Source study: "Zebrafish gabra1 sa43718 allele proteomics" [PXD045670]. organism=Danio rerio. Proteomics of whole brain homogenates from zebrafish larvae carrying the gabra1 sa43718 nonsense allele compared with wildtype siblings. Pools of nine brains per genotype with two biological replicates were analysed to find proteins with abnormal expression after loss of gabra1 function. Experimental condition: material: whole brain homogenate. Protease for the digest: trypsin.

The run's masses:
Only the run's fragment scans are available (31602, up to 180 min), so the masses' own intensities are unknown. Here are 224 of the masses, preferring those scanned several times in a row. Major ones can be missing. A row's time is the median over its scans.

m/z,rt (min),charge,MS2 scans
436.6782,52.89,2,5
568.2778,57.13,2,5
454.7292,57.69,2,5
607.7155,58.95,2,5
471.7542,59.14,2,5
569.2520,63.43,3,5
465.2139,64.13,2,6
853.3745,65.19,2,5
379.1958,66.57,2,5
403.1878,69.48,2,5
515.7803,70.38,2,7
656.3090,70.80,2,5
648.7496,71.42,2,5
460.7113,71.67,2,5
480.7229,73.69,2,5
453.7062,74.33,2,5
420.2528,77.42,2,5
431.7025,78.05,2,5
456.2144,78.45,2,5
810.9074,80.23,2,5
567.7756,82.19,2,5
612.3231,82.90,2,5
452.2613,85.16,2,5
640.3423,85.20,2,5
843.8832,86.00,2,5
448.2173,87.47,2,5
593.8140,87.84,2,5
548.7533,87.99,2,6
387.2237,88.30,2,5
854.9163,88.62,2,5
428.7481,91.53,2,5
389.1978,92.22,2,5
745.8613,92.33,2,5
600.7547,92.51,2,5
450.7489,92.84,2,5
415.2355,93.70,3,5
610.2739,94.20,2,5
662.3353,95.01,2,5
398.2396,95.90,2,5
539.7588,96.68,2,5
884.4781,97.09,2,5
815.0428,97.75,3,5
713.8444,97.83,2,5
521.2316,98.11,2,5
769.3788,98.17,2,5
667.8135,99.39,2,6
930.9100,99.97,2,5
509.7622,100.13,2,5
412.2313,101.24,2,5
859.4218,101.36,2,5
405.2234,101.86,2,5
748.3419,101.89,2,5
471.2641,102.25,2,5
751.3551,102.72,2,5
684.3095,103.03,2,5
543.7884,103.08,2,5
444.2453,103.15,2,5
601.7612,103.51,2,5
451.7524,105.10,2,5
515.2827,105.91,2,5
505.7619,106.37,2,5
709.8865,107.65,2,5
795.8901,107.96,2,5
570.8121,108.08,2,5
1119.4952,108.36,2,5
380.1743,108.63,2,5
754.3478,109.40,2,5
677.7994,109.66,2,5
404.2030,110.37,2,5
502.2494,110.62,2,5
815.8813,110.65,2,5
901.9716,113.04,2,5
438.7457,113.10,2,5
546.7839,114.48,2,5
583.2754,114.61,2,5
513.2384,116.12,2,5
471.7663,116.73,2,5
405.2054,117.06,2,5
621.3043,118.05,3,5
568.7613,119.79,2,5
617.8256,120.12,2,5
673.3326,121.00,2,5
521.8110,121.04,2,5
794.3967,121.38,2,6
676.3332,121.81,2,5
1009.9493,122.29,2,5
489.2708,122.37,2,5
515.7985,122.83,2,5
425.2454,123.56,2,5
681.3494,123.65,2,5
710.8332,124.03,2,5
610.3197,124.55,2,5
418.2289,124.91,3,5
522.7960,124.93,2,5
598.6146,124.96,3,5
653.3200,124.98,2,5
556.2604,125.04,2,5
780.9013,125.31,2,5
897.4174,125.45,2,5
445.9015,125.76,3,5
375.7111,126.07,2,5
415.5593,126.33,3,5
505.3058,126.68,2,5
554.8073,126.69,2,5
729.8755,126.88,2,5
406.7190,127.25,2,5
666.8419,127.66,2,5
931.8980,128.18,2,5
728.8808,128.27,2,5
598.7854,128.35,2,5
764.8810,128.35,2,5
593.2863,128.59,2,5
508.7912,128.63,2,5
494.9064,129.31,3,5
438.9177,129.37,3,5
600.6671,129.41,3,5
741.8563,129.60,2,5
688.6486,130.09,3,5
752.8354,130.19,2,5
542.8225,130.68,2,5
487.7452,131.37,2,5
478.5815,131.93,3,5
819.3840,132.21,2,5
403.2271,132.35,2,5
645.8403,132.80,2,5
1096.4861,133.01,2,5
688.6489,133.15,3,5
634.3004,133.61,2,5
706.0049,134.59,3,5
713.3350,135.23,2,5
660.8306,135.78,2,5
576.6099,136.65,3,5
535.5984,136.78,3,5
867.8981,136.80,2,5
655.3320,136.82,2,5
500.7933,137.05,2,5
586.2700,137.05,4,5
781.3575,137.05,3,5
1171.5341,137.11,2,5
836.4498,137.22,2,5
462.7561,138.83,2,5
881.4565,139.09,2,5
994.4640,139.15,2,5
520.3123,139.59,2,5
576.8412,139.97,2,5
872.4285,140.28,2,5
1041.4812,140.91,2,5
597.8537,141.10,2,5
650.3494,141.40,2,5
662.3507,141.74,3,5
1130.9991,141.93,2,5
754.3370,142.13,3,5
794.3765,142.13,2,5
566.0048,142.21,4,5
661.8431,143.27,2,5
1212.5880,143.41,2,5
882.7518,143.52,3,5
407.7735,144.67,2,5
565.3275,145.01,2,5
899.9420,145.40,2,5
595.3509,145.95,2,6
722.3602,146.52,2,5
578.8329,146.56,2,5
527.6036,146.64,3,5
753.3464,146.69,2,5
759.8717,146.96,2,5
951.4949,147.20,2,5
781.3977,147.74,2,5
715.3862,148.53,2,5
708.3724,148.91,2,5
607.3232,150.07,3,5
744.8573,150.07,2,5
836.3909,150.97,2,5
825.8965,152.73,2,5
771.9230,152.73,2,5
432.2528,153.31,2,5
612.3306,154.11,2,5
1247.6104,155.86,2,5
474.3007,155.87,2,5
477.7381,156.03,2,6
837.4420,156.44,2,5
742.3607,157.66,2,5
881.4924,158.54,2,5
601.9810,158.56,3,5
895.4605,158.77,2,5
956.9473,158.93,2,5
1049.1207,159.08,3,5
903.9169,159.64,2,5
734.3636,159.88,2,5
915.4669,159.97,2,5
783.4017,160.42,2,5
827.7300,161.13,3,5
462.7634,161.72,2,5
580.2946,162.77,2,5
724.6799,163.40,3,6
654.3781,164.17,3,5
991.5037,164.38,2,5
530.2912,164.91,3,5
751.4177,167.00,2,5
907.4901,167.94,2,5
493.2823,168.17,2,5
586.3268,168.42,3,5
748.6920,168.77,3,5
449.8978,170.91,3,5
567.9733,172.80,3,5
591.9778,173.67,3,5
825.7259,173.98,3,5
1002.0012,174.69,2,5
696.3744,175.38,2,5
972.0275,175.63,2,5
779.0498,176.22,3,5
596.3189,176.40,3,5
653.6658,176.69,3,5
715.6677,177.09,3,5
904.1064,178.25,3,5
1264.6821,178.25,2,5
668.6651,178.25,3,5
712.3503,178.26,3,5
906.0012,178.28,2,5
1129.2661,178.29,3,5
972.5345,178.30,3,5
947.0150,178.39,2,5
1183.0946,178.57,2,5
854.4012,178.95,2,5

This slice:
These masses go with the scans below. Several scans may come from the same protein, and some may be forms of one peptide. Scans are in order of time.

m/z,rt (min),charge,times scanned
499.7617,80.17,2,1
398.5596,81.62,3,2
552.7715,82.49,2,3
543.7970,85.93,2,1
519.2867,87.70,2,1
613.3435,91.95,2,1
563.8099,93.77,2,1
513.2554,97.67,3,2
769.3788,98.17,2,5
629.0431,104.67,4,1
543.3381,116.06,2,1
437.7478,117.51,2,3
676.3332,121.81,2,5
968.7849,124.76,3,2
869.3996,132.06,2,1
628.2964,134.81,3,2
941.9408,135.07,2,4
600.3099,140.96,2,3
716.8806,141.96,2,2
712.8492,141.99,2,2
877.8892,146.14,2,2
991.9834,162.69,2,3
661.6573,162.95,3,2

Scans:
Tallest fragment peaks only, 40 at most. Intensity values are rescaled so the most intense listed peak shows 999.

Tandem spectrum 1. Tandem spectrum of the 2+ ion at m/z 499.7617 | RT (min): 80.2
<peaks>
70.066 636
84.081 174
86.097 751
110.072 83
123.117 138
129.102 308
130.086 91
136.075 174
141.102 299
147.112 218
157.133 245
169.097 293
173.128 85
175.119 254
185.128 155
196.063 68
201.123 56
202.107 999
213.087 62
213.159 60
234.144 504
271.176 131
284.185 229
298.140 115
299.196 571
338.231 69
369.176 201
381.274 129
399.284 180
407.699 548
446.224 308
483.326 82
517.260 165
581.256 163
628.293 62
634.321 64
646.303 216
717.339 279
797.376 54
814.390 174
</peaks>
ID: IAPAEAPDSK, probability 0.99
Peak annotations:
147.11: y1
234.14: y2
446.22: y4
517.26: y5
646.30: y6
717.34: y7
814.39: y8
407.70: y8²⁺
185.13: b2
129.10: y1-H2O
130.09: y1-NH3
628.29: y6-H2O
157.13: a2
141.10: int(AP-CO)
169.10: int(AP)
213.09: int(PD)
298.14: int(PAE)
369.18: int(APAE)
581.26: int(PAEAPD)
70.07: imm P
84.08: imm K-NH3
86.10: imm L/I

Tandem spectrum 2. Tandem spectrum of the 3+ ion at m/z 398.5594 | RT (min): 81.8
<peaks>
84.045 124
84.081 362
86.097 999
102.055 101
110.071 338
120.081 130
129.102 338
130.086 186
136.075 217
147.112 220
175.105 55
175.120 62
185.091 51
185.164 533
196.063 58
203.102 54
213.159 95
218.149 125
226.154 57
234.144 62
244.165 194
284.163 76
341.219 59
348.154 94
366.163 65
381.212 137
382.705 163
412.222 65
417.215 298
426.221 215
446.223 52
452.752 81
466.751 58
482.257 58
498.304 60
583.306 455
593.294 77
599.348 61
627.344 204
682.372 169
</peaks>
ID: RIEVEHSVPK, probability 0.99
Peak annotations:
147.11: y1
244.17: y2
284.16: y5²⁺
498.30: b4
627.34: b5
382.71: b6²⁺
426.22: b7²⁺
129.10: y1-H2O
130.09: y1-NH3
226.15: y2-H2O
417.22: b7-H2O²⁺
466.75: b8-H2O²⁺
599.35: a5
84.05: imm E-H2O
84.08: imm K-NH3
86.10: imm L/I
102.06: imm E
110.07: imm H
Likely also present: IVTTYAK (2+), giving b2 213.16, y2 218.15, y3 381.21, y4 482.26, y5 583.31, y6 682.37

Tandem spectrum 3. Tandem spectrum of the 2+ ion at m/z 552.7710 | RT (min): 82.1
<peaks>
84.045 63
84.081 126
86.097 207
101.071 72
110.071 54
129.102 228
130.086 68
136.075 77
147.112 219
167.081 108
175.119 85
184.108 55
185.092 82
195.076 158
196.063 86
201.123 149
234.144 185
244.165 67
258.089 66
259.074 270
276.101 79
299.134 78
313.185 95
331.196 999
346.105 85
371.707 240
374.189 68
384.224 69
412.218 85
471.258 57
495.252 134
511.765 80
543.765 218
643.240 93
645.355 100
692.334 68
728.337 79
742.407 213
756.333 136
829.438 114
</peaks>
ID: QM(+15.99)SPGSGIPSK, probability 0.99
Peak annotations:
147.11: y1
234.14: y2
331.20: y3
645.36: y7
742.41: y8
371.71: y8²⁺
829.44: y9
276.10: b2
129.10: y1-H2O
130.09: y1-NH3
313.19: y3-H2O
258.09: b2-H2O
259.07: b2-NH3
299.13: b3-CH4SO
346.11: b3-NH3
756.33: b8-H2O
101.07: a1
543.77: prec-H2O²⁺
167.08: int(SP-H2O)
185.09: int(SP)
412.22: int(PGSGI)
84.05: imm Q-NH3
84.08: imm K-NH3
86.10: imm L/I

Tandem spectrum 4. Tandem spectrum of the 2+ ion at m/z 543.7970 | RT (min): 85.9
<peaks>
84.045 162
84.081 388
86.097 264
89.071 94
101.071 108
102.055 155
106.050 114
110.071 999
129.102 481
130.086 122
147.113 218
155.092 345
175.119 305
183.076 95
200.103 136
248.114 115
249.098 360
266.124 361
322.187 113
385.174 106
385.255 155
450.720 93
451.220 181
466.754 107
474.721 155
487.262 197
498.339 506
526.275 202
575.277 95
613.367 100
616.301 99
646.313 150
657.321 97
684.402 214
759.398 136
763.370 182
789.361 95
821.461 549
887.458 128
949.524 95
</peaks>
ID: HQHADIPLR, probability 0.90
Peak annotations:
175.12: y1
385.26: y3
498.34: y4
613.37: y5
684.40: y6
821.46: y7
949.52: y8
266.12: b2
466.75: y8-NH3²⁺
248.11: b2-H2O
249.10: b2-NH3
385.17: b3-H2O
84.05: imm Q-NH3
86.10: imm L/I
101.07: imm Q
110.07: imm H

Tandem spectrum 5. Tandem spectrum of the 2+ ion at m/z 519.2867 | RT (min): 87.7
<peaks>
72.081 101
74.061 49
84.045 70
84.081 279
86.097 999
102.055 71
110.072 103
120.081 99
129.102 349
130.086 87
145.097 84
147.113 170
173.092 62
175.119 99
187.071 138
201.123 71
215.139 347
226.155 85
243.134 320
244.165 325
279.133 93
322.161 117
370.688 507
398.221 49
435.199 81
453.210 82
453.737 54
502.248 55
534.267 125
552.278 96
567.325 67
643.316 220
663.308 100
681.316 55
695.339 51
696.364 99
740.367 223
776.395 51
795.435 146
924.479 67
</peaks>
ID: IEVEHSVPK, probability 0.50; alternatively LEVEHSVPK, probability 0.50
I/L variants: identical fragment masses.
Peak annotations under the best match:
147.11: y1
244.17: y2
567.33: y5
696.36: y6
795.44: y7
398.22: y7²⁺
924.48: y8
243.13: b2
695.34: b6
129.10: y1-H2O
130.09: y1-NH3
226.16: y2-H2O
453.74: y8-H2O²⁺
776.40: b7-H2O
215.14: a2
453.21: int(VEHS)
72.08: imm V
84.05: imm E-H2O
84.08: imm K-NH3
86.10: imm L/I
102.06: imm E
110.07: imm H

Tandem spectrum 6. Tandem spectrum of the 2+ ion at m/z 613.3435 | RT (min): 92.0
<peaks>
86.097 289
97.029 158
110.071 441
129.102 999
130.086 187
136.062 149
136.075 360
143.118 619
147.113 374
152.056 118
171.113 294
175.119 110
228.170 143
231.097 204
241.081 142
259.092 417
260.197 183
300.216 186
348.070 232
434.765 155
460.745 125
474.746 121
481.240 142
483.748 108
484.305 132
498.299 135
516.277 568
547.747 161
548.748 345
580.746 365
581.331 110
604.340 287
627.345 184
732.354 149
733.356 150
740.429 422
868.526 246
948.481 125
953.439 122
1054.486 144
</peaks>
ID: EEVKLETHIK, probability 0.99
Peak annotations:
147.11: y1
260.20: y2
498.30: y4
627.35: y5
740.43: y6
868.53: y7
434.77: y7²⁺
484.31: y8²⁺
259.09: b2
483.75: b8²⁺
129.10: y1-H2O
130.09: y1-NH3
241.08: b2-H2O
581.33: b5-H2O
948.48: b8-H2O
474.75: b8-H2O²⁺
231.10: a2
604.34: prec-H2O²⁺
228.17: int(VK)
481.24: int(LETH)
86.10: imm L/I
110.07: imm H

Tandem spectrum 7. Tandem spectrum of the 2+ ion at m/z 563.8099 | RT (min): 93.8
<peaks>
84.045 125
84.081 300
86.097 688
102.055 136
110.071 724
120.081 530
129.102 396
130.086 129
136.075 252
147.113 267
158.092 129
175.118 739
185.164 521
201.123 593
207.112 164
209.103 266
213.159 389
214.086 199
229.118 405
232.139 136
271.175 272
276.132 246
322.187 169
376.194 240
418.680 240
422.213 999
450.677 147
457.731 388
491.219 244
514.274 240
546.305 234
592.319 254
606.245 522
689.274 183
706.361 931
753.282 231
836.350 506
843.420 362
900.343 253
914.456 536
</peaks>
ID: VLAHNNFVGR, probability 0.99
Peak annotations:
175.12: y1
232.14: y2
592.32: y5
706.36: y6
843.42: y7
422.21: y7²⁺
914.46: y8
457.73: y8²⁺
514.27: y9²⁺
213.16: b2
158.09: y1-NH3
185.16: a2
209.10: int(AH)
322.19: int(LAH)
86.10: imm L/I
110.07: imm H
120.08: imm F
Likely also present: VEFM(+15.99)DDSNR (2+), giving b2 229.12, y3 376.19, y4 491.22, y5 606.25, y6 753.28, y7 900.34

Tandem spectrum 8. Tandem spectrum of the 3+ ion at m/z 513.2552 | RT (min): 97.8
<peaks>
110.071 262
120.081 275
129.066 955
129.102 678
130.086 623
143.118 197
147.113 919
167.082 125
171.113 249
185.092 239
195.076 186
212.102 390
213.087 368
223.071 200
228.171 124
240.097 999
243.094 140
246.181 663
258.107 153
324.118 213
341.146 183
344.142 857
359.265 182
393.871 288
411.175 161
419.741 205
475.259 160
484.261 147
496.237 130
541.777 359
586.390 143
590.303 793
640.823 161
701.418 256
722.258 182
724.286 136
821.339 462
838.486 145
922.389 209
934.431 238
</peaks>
ID: EQTPDEHDQVIVK, probability 0.99
Peak annotations:
147.11: y1
246.18: y2
359.27: y3
586.39: y5
701.42: y6
419.74: y7²⁺
484.26: y8²⁺
541.78: y9²⁺
590.30: y10²⁺
393.87: y10³⁺
640.82: y11²⁺
258.11: b2
129.10: y1-H2O
130.09: y1-NH3
228.17: y2-H2O
475.26: y8-H2O²⁺
240.10: b2-H2O
341.15: b3-H2O
185.09: int(PD-CO)
213.09: int(PD)
110.07: imm H

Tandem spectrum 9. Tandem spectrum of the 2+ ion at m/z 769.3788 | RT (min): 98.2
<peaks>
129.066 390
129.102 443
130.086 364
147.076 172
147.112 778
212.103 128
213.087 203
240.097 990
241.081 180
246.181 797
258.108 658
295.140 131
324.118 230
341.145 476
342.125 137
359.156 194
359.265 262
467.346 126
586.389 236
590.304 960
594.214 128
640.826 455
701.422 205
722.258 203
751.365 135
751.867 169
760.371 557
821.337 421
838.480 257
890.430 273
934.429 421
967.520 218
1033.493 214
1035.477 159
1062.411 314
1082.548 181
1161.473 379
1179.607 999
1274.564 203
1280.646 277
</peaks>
The same neutral mass as scan 8, at another charge and at about the same time. Recurring here: that scan's b2, y1, y2, y3, y5, y6, y10²⁺ and y11²⁺.
ID: EQTPDEHDQVIVK, probability 0.99
Peak annotations:
147.11: y1
246.18: y2
359.27: y3
586.39: y5
701.42: y6
838.48: y7
967.52: y8
1082.55: y9
1179.61: y10
590.30: y10²⁺
1280.65: y11
640.83: y11²⁺
258.11: b2
359.16: b3
129.10: y1-H2O
130.09: y1-NH3
240.10: b2-H2O
241.08: b2-NH3
341.15: b3-H2O
342.13: b3-NH3
1062.41: b9-H2O
1161.47: b10-H2O
1274.56: b11-H2O
760.37: prec-H2O²⁺
213.09: int(PD)
594.21: int(PDEHD)

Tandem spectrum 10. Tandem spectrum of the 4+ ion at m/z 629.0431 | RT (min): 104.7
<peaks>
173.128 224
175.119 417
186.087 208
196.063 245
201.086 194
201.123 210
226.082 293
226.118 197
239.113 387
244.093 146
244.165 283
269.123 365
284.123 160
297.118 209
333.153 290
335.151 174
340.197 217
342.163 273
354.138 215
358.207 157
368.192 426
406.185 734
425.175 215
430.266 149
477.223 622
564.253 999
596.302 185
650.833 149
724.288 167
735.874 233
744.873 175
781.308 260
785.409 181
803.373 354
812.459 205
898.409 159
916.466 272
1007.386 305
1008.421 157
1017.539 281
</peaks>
ID: ENAGAAEKPISIHSTPEGC(+57.02)SAAC(+57.02)R, probability 0.90
Peak annotations:
175.12: y1
335.15: y2
406.19: y3
477.22: y4
239.11: y4²⁺
564.25: y5
724.29: y6
781.31: y7
1007.39: y9
244.09: b2
226.08: b2-H2O
297.12: b3-H2O
354.14: b4-H2O
425.18: b5-H2O
650.83: b13-H2O²⁺
744.87: b15-H2O²⁺
173.13: int(IS-CO)
186.09: int(NA)
201.09: int(AE)
201.12: int(IS)
284.12: int(PEG)

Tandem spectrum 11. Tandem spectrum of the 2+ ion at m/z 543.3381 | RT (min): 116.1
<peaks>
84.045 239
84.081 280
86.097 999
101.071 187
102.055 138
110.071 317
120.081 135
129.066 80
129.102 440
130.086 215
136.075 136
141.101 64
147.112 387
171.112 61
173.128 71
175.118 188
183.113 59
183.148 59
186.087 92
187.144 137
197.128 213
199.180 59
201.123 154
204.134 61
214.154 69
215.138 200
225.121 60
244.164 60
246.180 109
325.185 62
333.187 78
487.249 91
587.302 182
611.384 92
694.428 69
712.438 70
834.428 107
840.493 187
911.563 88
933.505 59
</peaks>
ID: IRDILTQVK, probability 0.99
Peak annotations:
147.11: y1
246.18: y2
611.38: b5
712.44: b6
840.49: b7
129.10: y1-H2O
130.09: y1-NH3
694.43: b6-H2O
84.05: imm Q-NH3
84.08: imm K-NH3
86.10: imm L/I
101.07: imm Q

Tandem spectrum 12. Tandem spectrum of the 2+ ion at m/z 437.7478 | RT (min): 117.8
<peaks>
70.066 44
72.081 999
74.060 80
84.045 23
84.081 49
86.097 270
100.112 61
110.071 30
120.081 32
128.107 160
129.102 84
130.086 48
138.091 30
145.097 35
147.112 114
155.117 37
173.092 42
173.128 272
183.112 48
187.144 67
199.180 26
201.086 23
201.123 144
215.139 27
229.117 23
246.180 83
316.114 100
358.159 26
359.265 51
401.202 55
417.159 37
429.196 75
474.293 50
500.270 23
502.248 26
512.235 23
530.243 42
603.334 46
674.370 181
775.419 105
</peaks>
ID: VTAEDLVK, probability 0.99
Peak annotations:
147.11: y1
246.18: y2
359.27: y3
474.29: y4
603.33: y5
674.37: y6
775.42: y7
201.12: b2
401.20: b4
129.10: y1-H2O
130.09: y1-NH3
183.11: b2-H2O
173.13: a2
145.10: int(TA-CO)
173.09: int(TA)
201.09: int(AE)
229.12: int(DL)
316.11: int(AED)
358.16: int(EDL)
417.16: int(TAED)
429.20: int(AEDL)
72.08: imm V
74.06: imm T
84.05: imm E-H2O
84.08: imm K-NH3
86.10: imm L/I

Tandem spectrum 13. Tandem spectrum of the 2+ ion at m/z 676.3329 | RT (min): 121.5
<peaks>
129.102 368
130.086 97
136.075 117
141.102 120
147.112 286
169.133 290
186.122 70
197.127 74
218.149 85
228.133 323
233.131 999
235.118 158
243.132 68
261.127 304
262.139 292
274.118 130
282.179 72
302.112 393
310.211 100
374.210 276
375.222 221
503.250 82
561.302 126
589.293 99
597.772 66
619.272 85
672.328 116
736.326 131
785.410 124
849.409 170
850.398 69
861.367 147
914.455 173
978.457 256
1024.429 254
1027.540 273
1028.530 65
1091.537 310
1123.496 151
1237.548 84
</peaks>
ID: M(+15.99)ILEIM(+15.99)NQEAK, probability 0.99
Peak annotations:
147.11: y1
218.15: y2
589.29: y5
736.33: y6
849.41: y7
978.46: y8
1091.54: y9
261.13: b2
374.21: b3
503.25: b4
129.10: y1-H2O
130.09: y1-NH3
672.33: y6-CH4SO
785.41: y7-CH4SO
914.46: y8-CH4SO
1027.54: y9-CH4SO
197.13: b2-CH4SO
310.21: b3-CH4SO
233.13: a2
243.13: int(LE)

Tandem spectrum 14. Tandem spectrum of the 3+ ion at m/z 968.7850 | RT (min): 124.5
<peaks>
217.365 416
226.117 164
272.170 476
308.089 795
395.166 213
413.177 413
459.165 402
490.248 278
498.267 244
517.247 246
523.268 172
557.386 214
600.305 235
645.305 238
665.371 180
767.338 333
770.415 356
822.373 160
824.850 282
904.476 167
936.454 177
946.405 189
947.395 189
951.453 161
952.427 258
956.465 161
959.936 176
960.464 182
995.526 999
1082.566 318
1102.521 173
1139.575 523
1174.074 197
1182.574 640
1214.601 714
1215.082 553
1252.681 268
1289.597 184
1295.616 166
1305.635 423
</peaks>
ID: GGGM(+15.99)GTPQGPHPQGM(+15.99)TELGSPQGLAQEPR, probability 0.90
Peak annotations:
272.17: y2
600.31: y5
770.42: y7
995.53: y9
498.27: y9²⁺
1082.57: y10
1139.58: y11
1252.68: y12
956.47: y18²⁺
1214.60: y23²⁺
413.18: b6-CH4SO
459.17: b6-H2O
946.41: b20-H2O²⁺
517.25: int(PQGPH)

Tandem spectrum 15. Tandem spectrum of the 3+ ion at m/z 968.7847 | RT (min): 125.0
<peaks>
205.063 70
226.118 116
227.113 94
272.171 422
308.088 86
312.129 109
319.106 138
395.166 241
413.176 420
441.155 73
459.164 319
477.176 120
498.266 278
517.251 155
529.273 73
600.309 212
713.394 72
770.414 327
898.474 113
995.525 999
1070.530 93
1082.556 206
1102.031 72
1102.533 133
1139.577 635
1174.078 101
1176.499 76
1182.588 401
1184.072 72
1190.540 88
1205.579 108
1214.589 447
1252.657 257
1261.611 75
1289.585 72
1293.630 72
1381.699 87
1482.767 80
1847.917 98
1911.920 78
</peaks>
The same precursor as scan 14 and at about the same time. Shared peaks include scan 14's y5, y7, y9, y9²⁺, y10, y11, y12 and y23²⁺.
ID: GGGM(+15.99)GTPQGPHPQGM(+15.99)TELGSPQGLAQEPR, probability 0.99
Peak annotations:
272.17: y2
529.27: y4
600.31: y5
713.39: y6
770.41: y7
898.47: y8
995.53: y9
498.27: y9²⁺
1082.56: y10
1139.58: y11
1252.66: y12
1381.70: y13
1911.92: y18
1102.03: y21²⁺
1214.59: y23²⁺
1293.63: y25²⁺
319.11: b4
477.18: b6
1847.92: y18-CH4SO
1182.59: y23-CH4SO²⁺
1205.58: y23-H2O²⁺
312.13: b5-CH4SO
413.18: b6-CH4SO
459.16: b6-H2O
205.06: int(GM(+15.99))
226.12: int(PQ)
517.25: int(PQGPH)
1102.53: y21²⁺+i

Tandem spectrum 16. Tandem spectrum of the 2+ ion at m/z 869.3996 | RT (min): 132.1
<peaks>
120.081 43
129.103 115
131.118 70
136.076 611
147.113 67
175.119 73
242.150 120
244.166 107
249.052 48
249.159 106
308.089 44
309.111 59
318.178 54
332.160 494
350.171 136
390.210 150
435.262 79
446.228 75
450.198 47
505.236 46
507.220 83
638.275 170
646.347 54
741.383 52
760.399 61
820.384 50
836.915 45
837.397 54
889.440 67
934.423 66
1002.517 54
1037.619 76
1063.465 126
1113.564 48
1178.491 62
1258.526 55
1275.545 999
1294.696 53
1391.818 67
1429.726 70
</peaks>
ID: VSYIPDENSEVDSQR, probability 0.99
Peak annotations:
175.12: y1
390.21: y3
505.24: y4
820.38: y7
934.42: y8
1063.47: y9
1178.49: y10
1275.55: y11
638.28: y11²⁺
350.17: b3
1258.53: y11-NH3
332.16: b3-H2O
136.08: imm Y
Likely also present: LQNSYQLENSLQNGK (2+), giving y1 147.11, b2 242.15, y3 318.18, y7 760.40, y8 889.44, y9 1002.52

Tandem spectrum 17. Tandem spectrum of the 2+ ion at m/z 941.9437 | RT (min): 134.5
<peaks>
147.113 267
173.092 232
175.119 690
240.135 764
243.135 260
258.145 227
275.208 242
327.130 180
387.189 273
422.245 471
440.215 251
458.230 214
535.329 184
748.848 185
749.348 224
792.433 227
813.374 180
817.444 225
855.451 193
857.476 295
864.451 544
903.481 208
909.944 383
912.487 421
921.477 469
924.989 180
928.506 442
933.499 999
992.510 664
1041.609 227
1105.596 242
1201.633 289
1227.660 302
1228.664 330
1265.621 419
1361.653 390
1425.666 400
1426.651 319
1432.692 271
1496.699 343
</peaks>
ID: GSIEAC(+57.02)C(+57.02)LAEQEIM(+15.99)KK, probability 0.99
Peak annotations:
147.11: y1
275.21: y2
422.25: y3
535.33: y4
792.43: y6
921.48: y7
992.51: y8
1105.60: y9
1265.62: y10
1425.67: y11
1496.70: y12
748.85: y12²⁺
813.37: y13²⁺
258.15: b3
387.19: b4
458.23: b5
857.48: y7-CH4SO
1201.63: y10-CH4SO
1361.65: y11-CH4SO
1432.69: y12-CH4SO
240.14: b3-H2O
440.22: b5-H2O
909.94: prec-CH4SO²⁺
243.14: int(IE)
749.35: y12²⁺+i

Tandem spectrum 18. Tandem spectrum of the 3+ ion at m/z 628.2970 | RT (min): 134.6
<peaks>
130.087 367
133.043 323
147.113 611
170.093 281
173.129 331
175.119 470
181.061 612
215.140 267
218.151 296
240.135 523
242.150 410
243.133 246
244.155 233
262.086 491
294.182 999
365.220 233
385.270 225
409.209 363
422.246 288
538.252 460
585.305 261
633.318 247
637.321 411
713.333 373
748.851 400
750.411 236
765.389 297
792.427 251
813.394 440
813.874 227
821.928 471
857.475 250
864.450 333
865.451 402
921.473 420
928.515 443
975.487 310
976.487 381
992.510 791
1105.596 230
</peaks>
Same neutral mass as scan 17, in a different charge state and at about the same time. Shared peaks include scan 17's y1, y3, y6, y7, y8, y9 and y12²⁺.
ID: GSIEAC(+57.02)C(+57.02)LAEQEIM(+15.99)KK, probability 0.99
Peak annotations:
147.11: y1
422.25: y3
792.43: y6
921.47: y7
992.51: y8
1105.60: y9
633.32: y10²⁺
713.33: y11²⁺
748.85: y12²⁺
130.09: y1-NH3
857.48: y7-CH4SO
928.52: y8-CH4SO
975.49: y8-NH3
240.14: b3-H2O
133.04: imm C(cam)
976.49: y8-NH3+i
Likely also present: NM(+15.99)QNLVEDFK (2+), giving b2 262.09, y2 294.18, y3 409.21, y4 538.25, y5 637.32, y7 864.45

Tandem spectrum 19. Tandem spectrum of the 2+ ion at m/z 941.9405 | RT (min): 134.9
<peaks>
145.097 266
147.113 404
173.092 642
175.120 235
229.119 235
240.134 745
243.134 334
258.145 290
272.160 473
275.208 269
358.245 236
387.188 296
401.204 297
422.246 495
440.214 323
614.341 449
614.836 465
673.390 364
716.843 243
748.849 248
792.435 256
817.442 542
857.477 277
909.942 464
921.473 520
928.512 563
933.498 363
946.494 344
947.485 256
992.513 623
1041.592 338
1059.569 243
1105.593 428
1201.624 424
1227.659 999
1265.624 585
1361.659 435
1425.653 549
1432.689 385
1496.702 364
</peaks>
Same neutral mass as scan 18, in a different charge state and at about the same time. Recurring here: that scan's y1, y3, y6, y7, y8, y9 and y12²⁺.
ID: GSIEAC(+57.02)C(+57.02)LAEQEIM(+15.99)KK, probability 0.99
Peak annotations:
147.11: y1
275.21: y2
422.25: y3
792.44: y6
921.47: y7
992.51: y8
1105.59: y9
1265.62: y10
1425.65: y11
1496.70: y12
748.85: y12²⁺
258.15: b3
387.19: b4
358.25: y3-CH4SO
857.48: y7-CH4SO
928.51: y8-CH4SO
1041.59: y9-CH4SO
1201.62: y10-CH4SO
1361.66: y11-CH4SO
1432.69: y12-CH4SO
240.13: b3-H2O
440.21: b5-H2O
909.94: prec-CH4SO²⁺
401.20: int(SIEA)

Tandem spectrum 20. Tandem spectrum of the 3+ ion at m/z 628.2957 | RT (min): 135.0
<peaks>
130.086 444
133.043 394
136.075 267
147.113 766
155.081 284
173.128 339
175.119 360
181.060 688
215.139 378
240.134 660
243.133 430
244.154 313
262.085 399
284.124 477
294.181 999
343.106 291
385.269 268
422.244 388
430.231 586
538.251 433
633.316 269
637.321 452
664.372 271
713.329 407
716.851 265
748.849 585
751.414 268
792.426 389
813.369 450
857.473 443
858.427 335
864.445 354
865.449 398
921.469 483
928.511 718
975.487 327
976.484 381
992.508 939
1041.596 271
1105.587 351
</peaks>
Same neutral mass as scan 19, in a different charge state and at about the same time. Shared peaks include scan 19's y1, y3, y6, y7, y8, y9 and y12²⁺.
ID: GSIEAC(+57.02)C(+57.02)LAEQEIM(+15.99)KK, probability 0.99
Peak annotations:
147.11: y1
422.24: y3
664.37: y5
792.43: y6
921.47: y7
992.51: y8
1105.59: y9
633.32: y10²⁺
713.33: y11²⁺
748.85: y12²⁺
813.37: y13²⁺
130.09: y1-NH3
857.47: y7-CH4SO
928.51: y8-CH4SO
975.49: y8-NH3
1041.60: y9-CH4SO
716.85: y12-CH4SO²⁺
240.13: b3-H2O
133.04: imm C(cam)
976.48: y8-NH3+i

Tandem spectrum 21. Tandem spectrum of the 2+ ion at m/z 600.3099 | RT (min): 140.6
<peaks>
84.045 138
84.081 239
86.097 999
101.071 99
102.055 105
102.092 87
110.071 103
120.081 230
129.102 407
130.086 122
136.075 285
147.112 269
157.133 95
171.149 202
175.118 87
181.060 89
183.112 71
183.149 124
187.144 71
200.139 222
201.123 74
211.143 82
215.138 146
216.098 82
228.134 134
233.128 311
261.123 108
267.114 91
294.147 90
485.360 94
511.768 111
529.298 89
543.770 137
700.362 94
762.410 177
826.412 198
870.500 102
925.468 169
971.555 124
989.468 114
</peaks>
ID: IPYSGQFLM(+15.99)K, probability 0.99
Peak annotations:
147.11: y1
294.15: y2
826.41: y7
989.47: y8
543.77: y9²⁺
211.14: b2
129.10: y1-H2O
130.09: y1-NH3
762.41: y7-CH4SO
925.47: y8-CH4SO
511.77: y9-CH4SO²⁺
183.15: a2
233.13: int(PY-CO)
261.12: int(PY)
84.05: imm Q-NH3
84.08: imm K-NH3
86.10: imm L/I
101.07: imm Q
120.08: imm F
136.08: imm Y

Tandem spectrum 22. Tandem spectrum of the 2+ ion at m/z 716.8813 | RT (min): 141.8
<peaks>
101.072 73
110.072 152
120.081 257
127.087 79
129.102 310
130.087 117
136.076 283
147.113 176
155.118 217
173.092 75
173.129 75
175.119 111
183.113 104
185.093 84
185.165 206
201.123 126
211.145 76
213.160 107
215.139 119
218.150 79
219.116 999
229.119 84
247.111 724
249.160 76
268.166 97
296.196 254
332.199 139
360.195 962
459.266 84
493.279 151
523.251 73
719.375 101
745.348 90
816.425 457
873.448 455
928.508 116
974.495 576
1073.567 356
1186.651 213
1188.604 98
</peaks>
ID: M(+15.99)VIVTGPPEAQFK, probability 0.99
Peak annotations:
147.11: y1
493.28: y4
719.38: y6
816.43: y7
873.45: y8
974.50: y9
1073.57: y10
1186.65: y11
247.11: b2
360.20: b3
459.27: b4
129.10: y1-H2O
130.09: y1-NH3
183.11: b2-CH4SO
296.20: b3-CH4SO
219.12: a2
332.20: a3
173.13: int(VT-CO)
185.17: int(VI-CO)
201.12: int(VT)
213.16: int(VI)
523.25: int(PPEAQ)
101.07: imm Q
120.08: imm F

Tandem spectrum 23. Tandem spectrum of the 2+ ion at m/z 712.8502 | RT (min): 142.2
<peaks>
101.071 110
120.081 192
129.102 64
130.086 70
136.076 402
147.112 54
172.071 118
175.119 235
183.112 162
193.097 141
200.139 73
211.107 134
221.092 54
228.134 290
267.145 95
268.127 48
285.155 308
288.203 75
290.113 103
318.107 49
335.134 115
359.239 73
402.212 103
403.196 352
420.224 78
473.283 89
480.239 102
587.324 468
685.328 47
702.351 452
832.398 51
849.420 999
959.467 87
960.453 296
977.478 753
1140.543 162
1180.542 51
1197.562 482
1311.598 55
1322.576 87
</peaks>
ID: LNGYQFDNNALR, probability 0.99
Peak annotations:
175.12: y1
288.20: y2
359.24: y3
473.28: y4
587.32: y5
702.35: y6
849.42: y7
977.48: y8
1140.54: y9
1197.56: y10
1311.60: y11
228.13: b2
285.16: b3
685.33: y6-NH3
832.40: y7-NH3
959.47: y8-H2O
960.45: y8-NH3
480.24: y8-H2O²⁺
1180.54: y10-NH3
211.11: b2-NH3
267.15: b3-H2O
268.13: b3-NH3
200.14: a2
172.07: int(NG)
193.10: int(GY-CO)
221.09: int(GY)
335.13: int(NGY)
101.07: imm Q
120.08: imm F
136.08: imm Y

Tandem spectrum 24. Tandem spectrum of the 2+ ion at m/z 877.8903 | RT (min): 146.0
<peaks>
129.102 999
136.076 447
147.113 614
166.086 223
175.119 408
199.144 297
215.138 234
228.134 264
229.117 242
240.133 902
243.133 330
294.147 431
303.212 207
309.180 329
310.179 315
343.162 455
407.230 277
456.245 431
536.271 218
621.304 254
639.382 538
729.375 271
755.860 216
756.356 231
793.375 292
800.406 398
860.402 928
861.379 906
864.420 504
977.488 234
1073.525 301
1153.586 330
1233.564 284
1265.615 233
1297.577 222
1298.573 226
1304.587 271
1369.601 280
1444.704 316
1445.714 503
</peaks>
Against scan 20, this peptide measures about 128.10 Da lighter. Recurring here: scan 20's y1. Shifted by that mass: scan 20's y3 to 294.15 (y2 here), y5 to 536.27 (y4 here), y7 to 793.38 (y6 here), y8 to 864.42 (y7 here), y9 to 977.49 (y8 here).
ID: GSIEAC(+57.02)C(+57.02)LAEQEIM(+15.99)K, probability 0.99
Peak annotations:
147.11: y1
294.15: y2
407.23: y3
536.27: y4
793.38: y6
864.42: y7
977.49: y8
1297.58: y10
129.10: y1-H2O
729.38: y6-CH4SO
1073.53: y9-CH4SO
1233.56: y10-CH4SO
1304.59: y11-CH4SO
240.13: b3-H2O
1298.57: y10+i

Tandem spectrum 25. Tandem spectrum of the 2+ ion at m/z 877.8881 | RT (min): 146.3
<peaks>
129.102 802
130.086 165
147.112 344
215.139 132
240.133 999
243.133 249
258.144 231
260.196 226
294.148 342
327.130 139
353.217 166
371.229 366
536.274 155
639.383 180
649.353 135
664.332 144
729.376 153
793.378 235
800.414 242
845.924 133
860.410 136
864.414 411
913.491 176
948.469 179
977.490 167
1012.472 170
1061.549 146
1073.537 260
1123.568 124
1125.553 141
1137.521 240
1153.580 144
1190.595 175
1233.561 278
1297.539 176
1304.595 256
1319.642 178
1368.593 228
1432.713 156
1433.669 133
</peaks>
The same precursor as scan 24 and at about the same time. The peaks in common include that scan's y1, y2, y4, y6, y7 and y8.
ID: GSIEAC(+57.02)C(+57.02)LAEQEIM(+15.99)K, probability 0.99
Peak annotations:
147.11: y1
294.15: y2
536.27: y4
664.33: y5
793.38: y6
864.41: y7
977.49: y8
1137.52: y9
1368.59: y11
258.14: b3
129.10: y1-H2O
130.09: y1-NH3
729.38: y6-CH4SO
800.41: y7-CH4SO
913.49: y8-CH4SO
1233.56: y10-CH4SO
1304.60: y11-CH4SO
240.13: b3-H2O
215.14: int(IE-CO)
243.13: int(IE)
Likely also present: EKLEELTM(+15.99)DM(+15.99)EILK (2+), giving y2 260.20, b3 371.23, y5 649.35, y8 1012.47, y9 1125.55

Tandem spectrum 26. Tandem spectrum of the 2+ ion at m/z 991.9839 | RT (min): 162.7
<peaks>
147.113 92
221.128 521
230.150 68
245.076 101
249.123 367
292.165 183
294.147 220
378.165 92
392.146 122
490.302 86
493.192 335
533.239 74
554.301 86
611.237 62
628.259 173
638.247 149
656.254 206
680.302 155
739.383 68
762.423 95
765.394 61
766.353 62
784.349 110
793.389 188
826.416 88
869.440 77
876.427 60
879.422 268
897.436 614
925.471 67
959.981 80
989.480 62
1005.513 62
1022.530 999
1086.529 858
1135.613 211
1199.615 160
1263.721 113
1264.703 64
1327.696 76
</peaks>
Relative to scan 21, the neutral mass is about 783.35 Da heavier. Recurring here: that scan's y1, y2, y7 and y8.
ID: TFEDYKIPYSGQFLM(+15.99)K, probability 0.99
Peak annotations:
147.11: y1
294.15: y2
554.30: y4
739.38: y6
826.42: y7
989.48: y8
1086.53: y9
1199.62: y10
1327.70: y11
249.12: b2
378.17: b3
493.19: b4
656.25: b5
784.35: b6
897.44: b7
230.15: y2-CH4SO
490.30: y4-CH4SO
925.47: y8-CH4SO
1022.53: y9-CH4SO
1135.61: y10-CH4SO
638.25: b5-H2O
879.42: b7-H2O
221.13: a2
628.26: a5
869.44: a7
959.98: prec-CH4SO²⁺
245.08: int(ED)
292.17: int(YK)
392.15: int(FED)
533.24: int(PYSGQ)
680.30: int(PYSGQF)

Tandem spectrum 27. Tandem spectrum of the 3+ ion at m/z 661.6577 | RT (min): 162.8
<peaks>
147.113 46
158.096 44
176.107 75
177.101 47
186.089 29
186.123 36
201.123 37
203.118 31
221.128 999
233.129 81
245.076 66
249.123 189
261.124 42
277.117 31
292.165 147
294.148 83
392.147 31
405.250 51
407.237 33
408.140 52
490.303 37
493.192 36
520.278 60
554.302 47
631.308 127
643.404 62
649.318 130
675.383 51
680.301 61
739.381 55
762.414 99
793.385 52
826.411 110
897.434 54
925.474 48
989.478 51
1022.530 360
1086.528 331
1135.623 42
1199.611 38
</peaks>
The same neutral mass as scan 26, in a different charge state and at about the same time. Shared peaks include that scan's y1, y2, y4, y6, y7, y8, y9 and y10.
ID: TFEDYKIPYSGQFLM(+15.99)K, probability 0.99
Peak annotations:
147.11: y1
294.15: y2
554.30: y4
739.38: y6
826.41: y7
989.48: y8
1086.53: y9
1199.61: y10
249.12: b2
493.19: b4
897.43: b7
490.30: y4-CH4SO
675.38: y6-CH4SO
762.41: y7-CH4SO
925.47: y8-CH4SO
1022.53: y9-CH4SO
221.13: a2
186.09: int(GQ)
233.13: int(PY-CO)
245.08: int(ED)
261.12: int(PY)
277.12: int(FE)
292.17: int(YK)
392.15: int(FED)
405.25: int(YKI)
408.14: int(EDY)
520.28: int(DYKI)
680.30: int(PYSGQF)

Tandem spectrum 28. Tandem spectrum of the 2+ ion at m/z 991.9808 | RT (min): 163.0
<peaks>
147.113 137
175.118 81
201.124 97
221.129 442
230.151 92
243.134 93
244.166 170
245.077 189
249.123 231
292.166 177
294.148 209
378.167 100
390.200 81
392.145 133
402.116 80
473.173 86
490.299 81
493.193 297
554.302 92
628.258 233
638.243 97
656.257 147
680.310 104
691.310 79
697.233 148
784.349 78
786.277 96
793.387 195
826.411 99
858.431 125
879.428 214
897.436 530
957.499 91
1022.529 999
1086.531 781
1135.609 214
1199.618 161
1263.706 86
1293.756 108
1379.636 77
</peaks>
The same neutral mass as scan 27, in a different charge state and at about the same time. Recurring here: that scan's b4, b7, y1, y2, y4, y7, y9 and y10.
ID: TFEDYKIPYSGQFLM(+15.99)K, probability 0.99
Peak annotations:
147.11: y1
294.15: y2
554.30: y4
826.41: y7
1086.53: y9
1199.62: y10
249.12: b2
378.17: b3
493.19: b4
656.26: b5
784.35: b6
897.44: b7
230.15: y2-CH4SO
1022.53: y9-CH4SO
1135.61: y10-CH4SO
1263.71: y11-CH4SO
638.24: b5-H2O
879.43: b7-H2O
221.13: a2
628.26: a5
245.08: int(ED)
292.17: int(YK)
392.15: int(FED)

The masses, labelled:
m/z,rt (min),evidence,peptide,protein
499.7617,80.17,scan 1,IAPAEAPDSK,igf2bp1
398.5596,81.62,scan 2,RIEVEHSVPK,igf2bp1
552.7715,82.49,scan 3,QM(+15.99)SPGSGIPSK,igf2bp1
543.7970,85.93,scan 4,HQHADIPLR,igf2bp1
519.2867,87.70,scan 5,IEVEHSVPK (I or L uncertain),igf2bp1 (or a close relative)
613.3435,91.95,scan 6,EEVKLETHIK,igf2bp1
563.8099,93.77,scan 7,VLAHNNFVGR,igf2bp1
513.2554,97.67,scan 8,EQTPDEHDQVIVK,igf2bp1
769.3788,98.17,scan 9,EQTPDEHDQVIVK,igf2bp1
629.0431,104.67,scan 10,ENAGAAEKPISIHSTPEGC(+57.02)SAAC(+57.02)R,igf2bp1
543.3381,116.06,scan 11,IRDILTQVK,igf2bp1
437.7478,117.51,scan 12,VTAEDLVK,igf2bp1
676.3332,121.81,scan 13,M(+15.99)ILEIM(+15.99)NQEAK,igf2bp1
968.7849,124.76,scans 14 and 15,GGGM(+15.99)GTPQGPHPQGM(+15.99)TELGSPQGLAQEPR,igf2bp1
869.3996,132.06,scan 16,VSYIPDENSEVDSQR,igf2bp1
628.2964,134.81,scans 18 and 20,GSIEAC(+57.02)C(+57.02)LAEQEIM(+15.99)KK,igf2bp1
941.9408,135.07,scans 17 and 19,GSIEAC(+57.02)C(+57.02)LAEQEIM(+15.99)KK,igf2bp1
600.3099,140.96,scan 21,IPYSGQFLM(+15.99)K,igf2bp1
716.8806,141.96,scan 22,M(+15.99)VIVTGPPEAQFK,igf2bp1
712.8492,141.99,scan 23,LNGYQFDNNALR,igf2bp1
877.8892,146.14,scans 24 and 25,GSIEAC(+57.02)C(+57.02)LAEQEIM(+15.99)K,igf2bp1
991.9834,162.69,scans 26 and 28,TFEDYKIPYSGQFLM(+15.99)K,igf2bp1
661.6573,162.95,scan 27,TFEDYKIPYSGQFLM(+15.99)K,igf2bp1

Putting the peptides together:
- Scans 1, 2, 3, 4, 5, 6, 7, 8, 9, 10, 11, 12, 13, 14, 15, 16, 17, 18, 19, 20, 21, 22, 23, 24, 25, 26, 27 and 28: 20 peptides of Insulin-like growth factor 2 mRNA-binding protein 1 (igf2bp1, Q08CK7). These scans cover residues 13-36, 67-76, 139-165, 183-202, 238-272, 284-293, 334-349, 443-452, 455-467, 486-495, 528-540, 555-563 and 568-596 of its 598 residues. 1 of the peptides could also come from a close relative.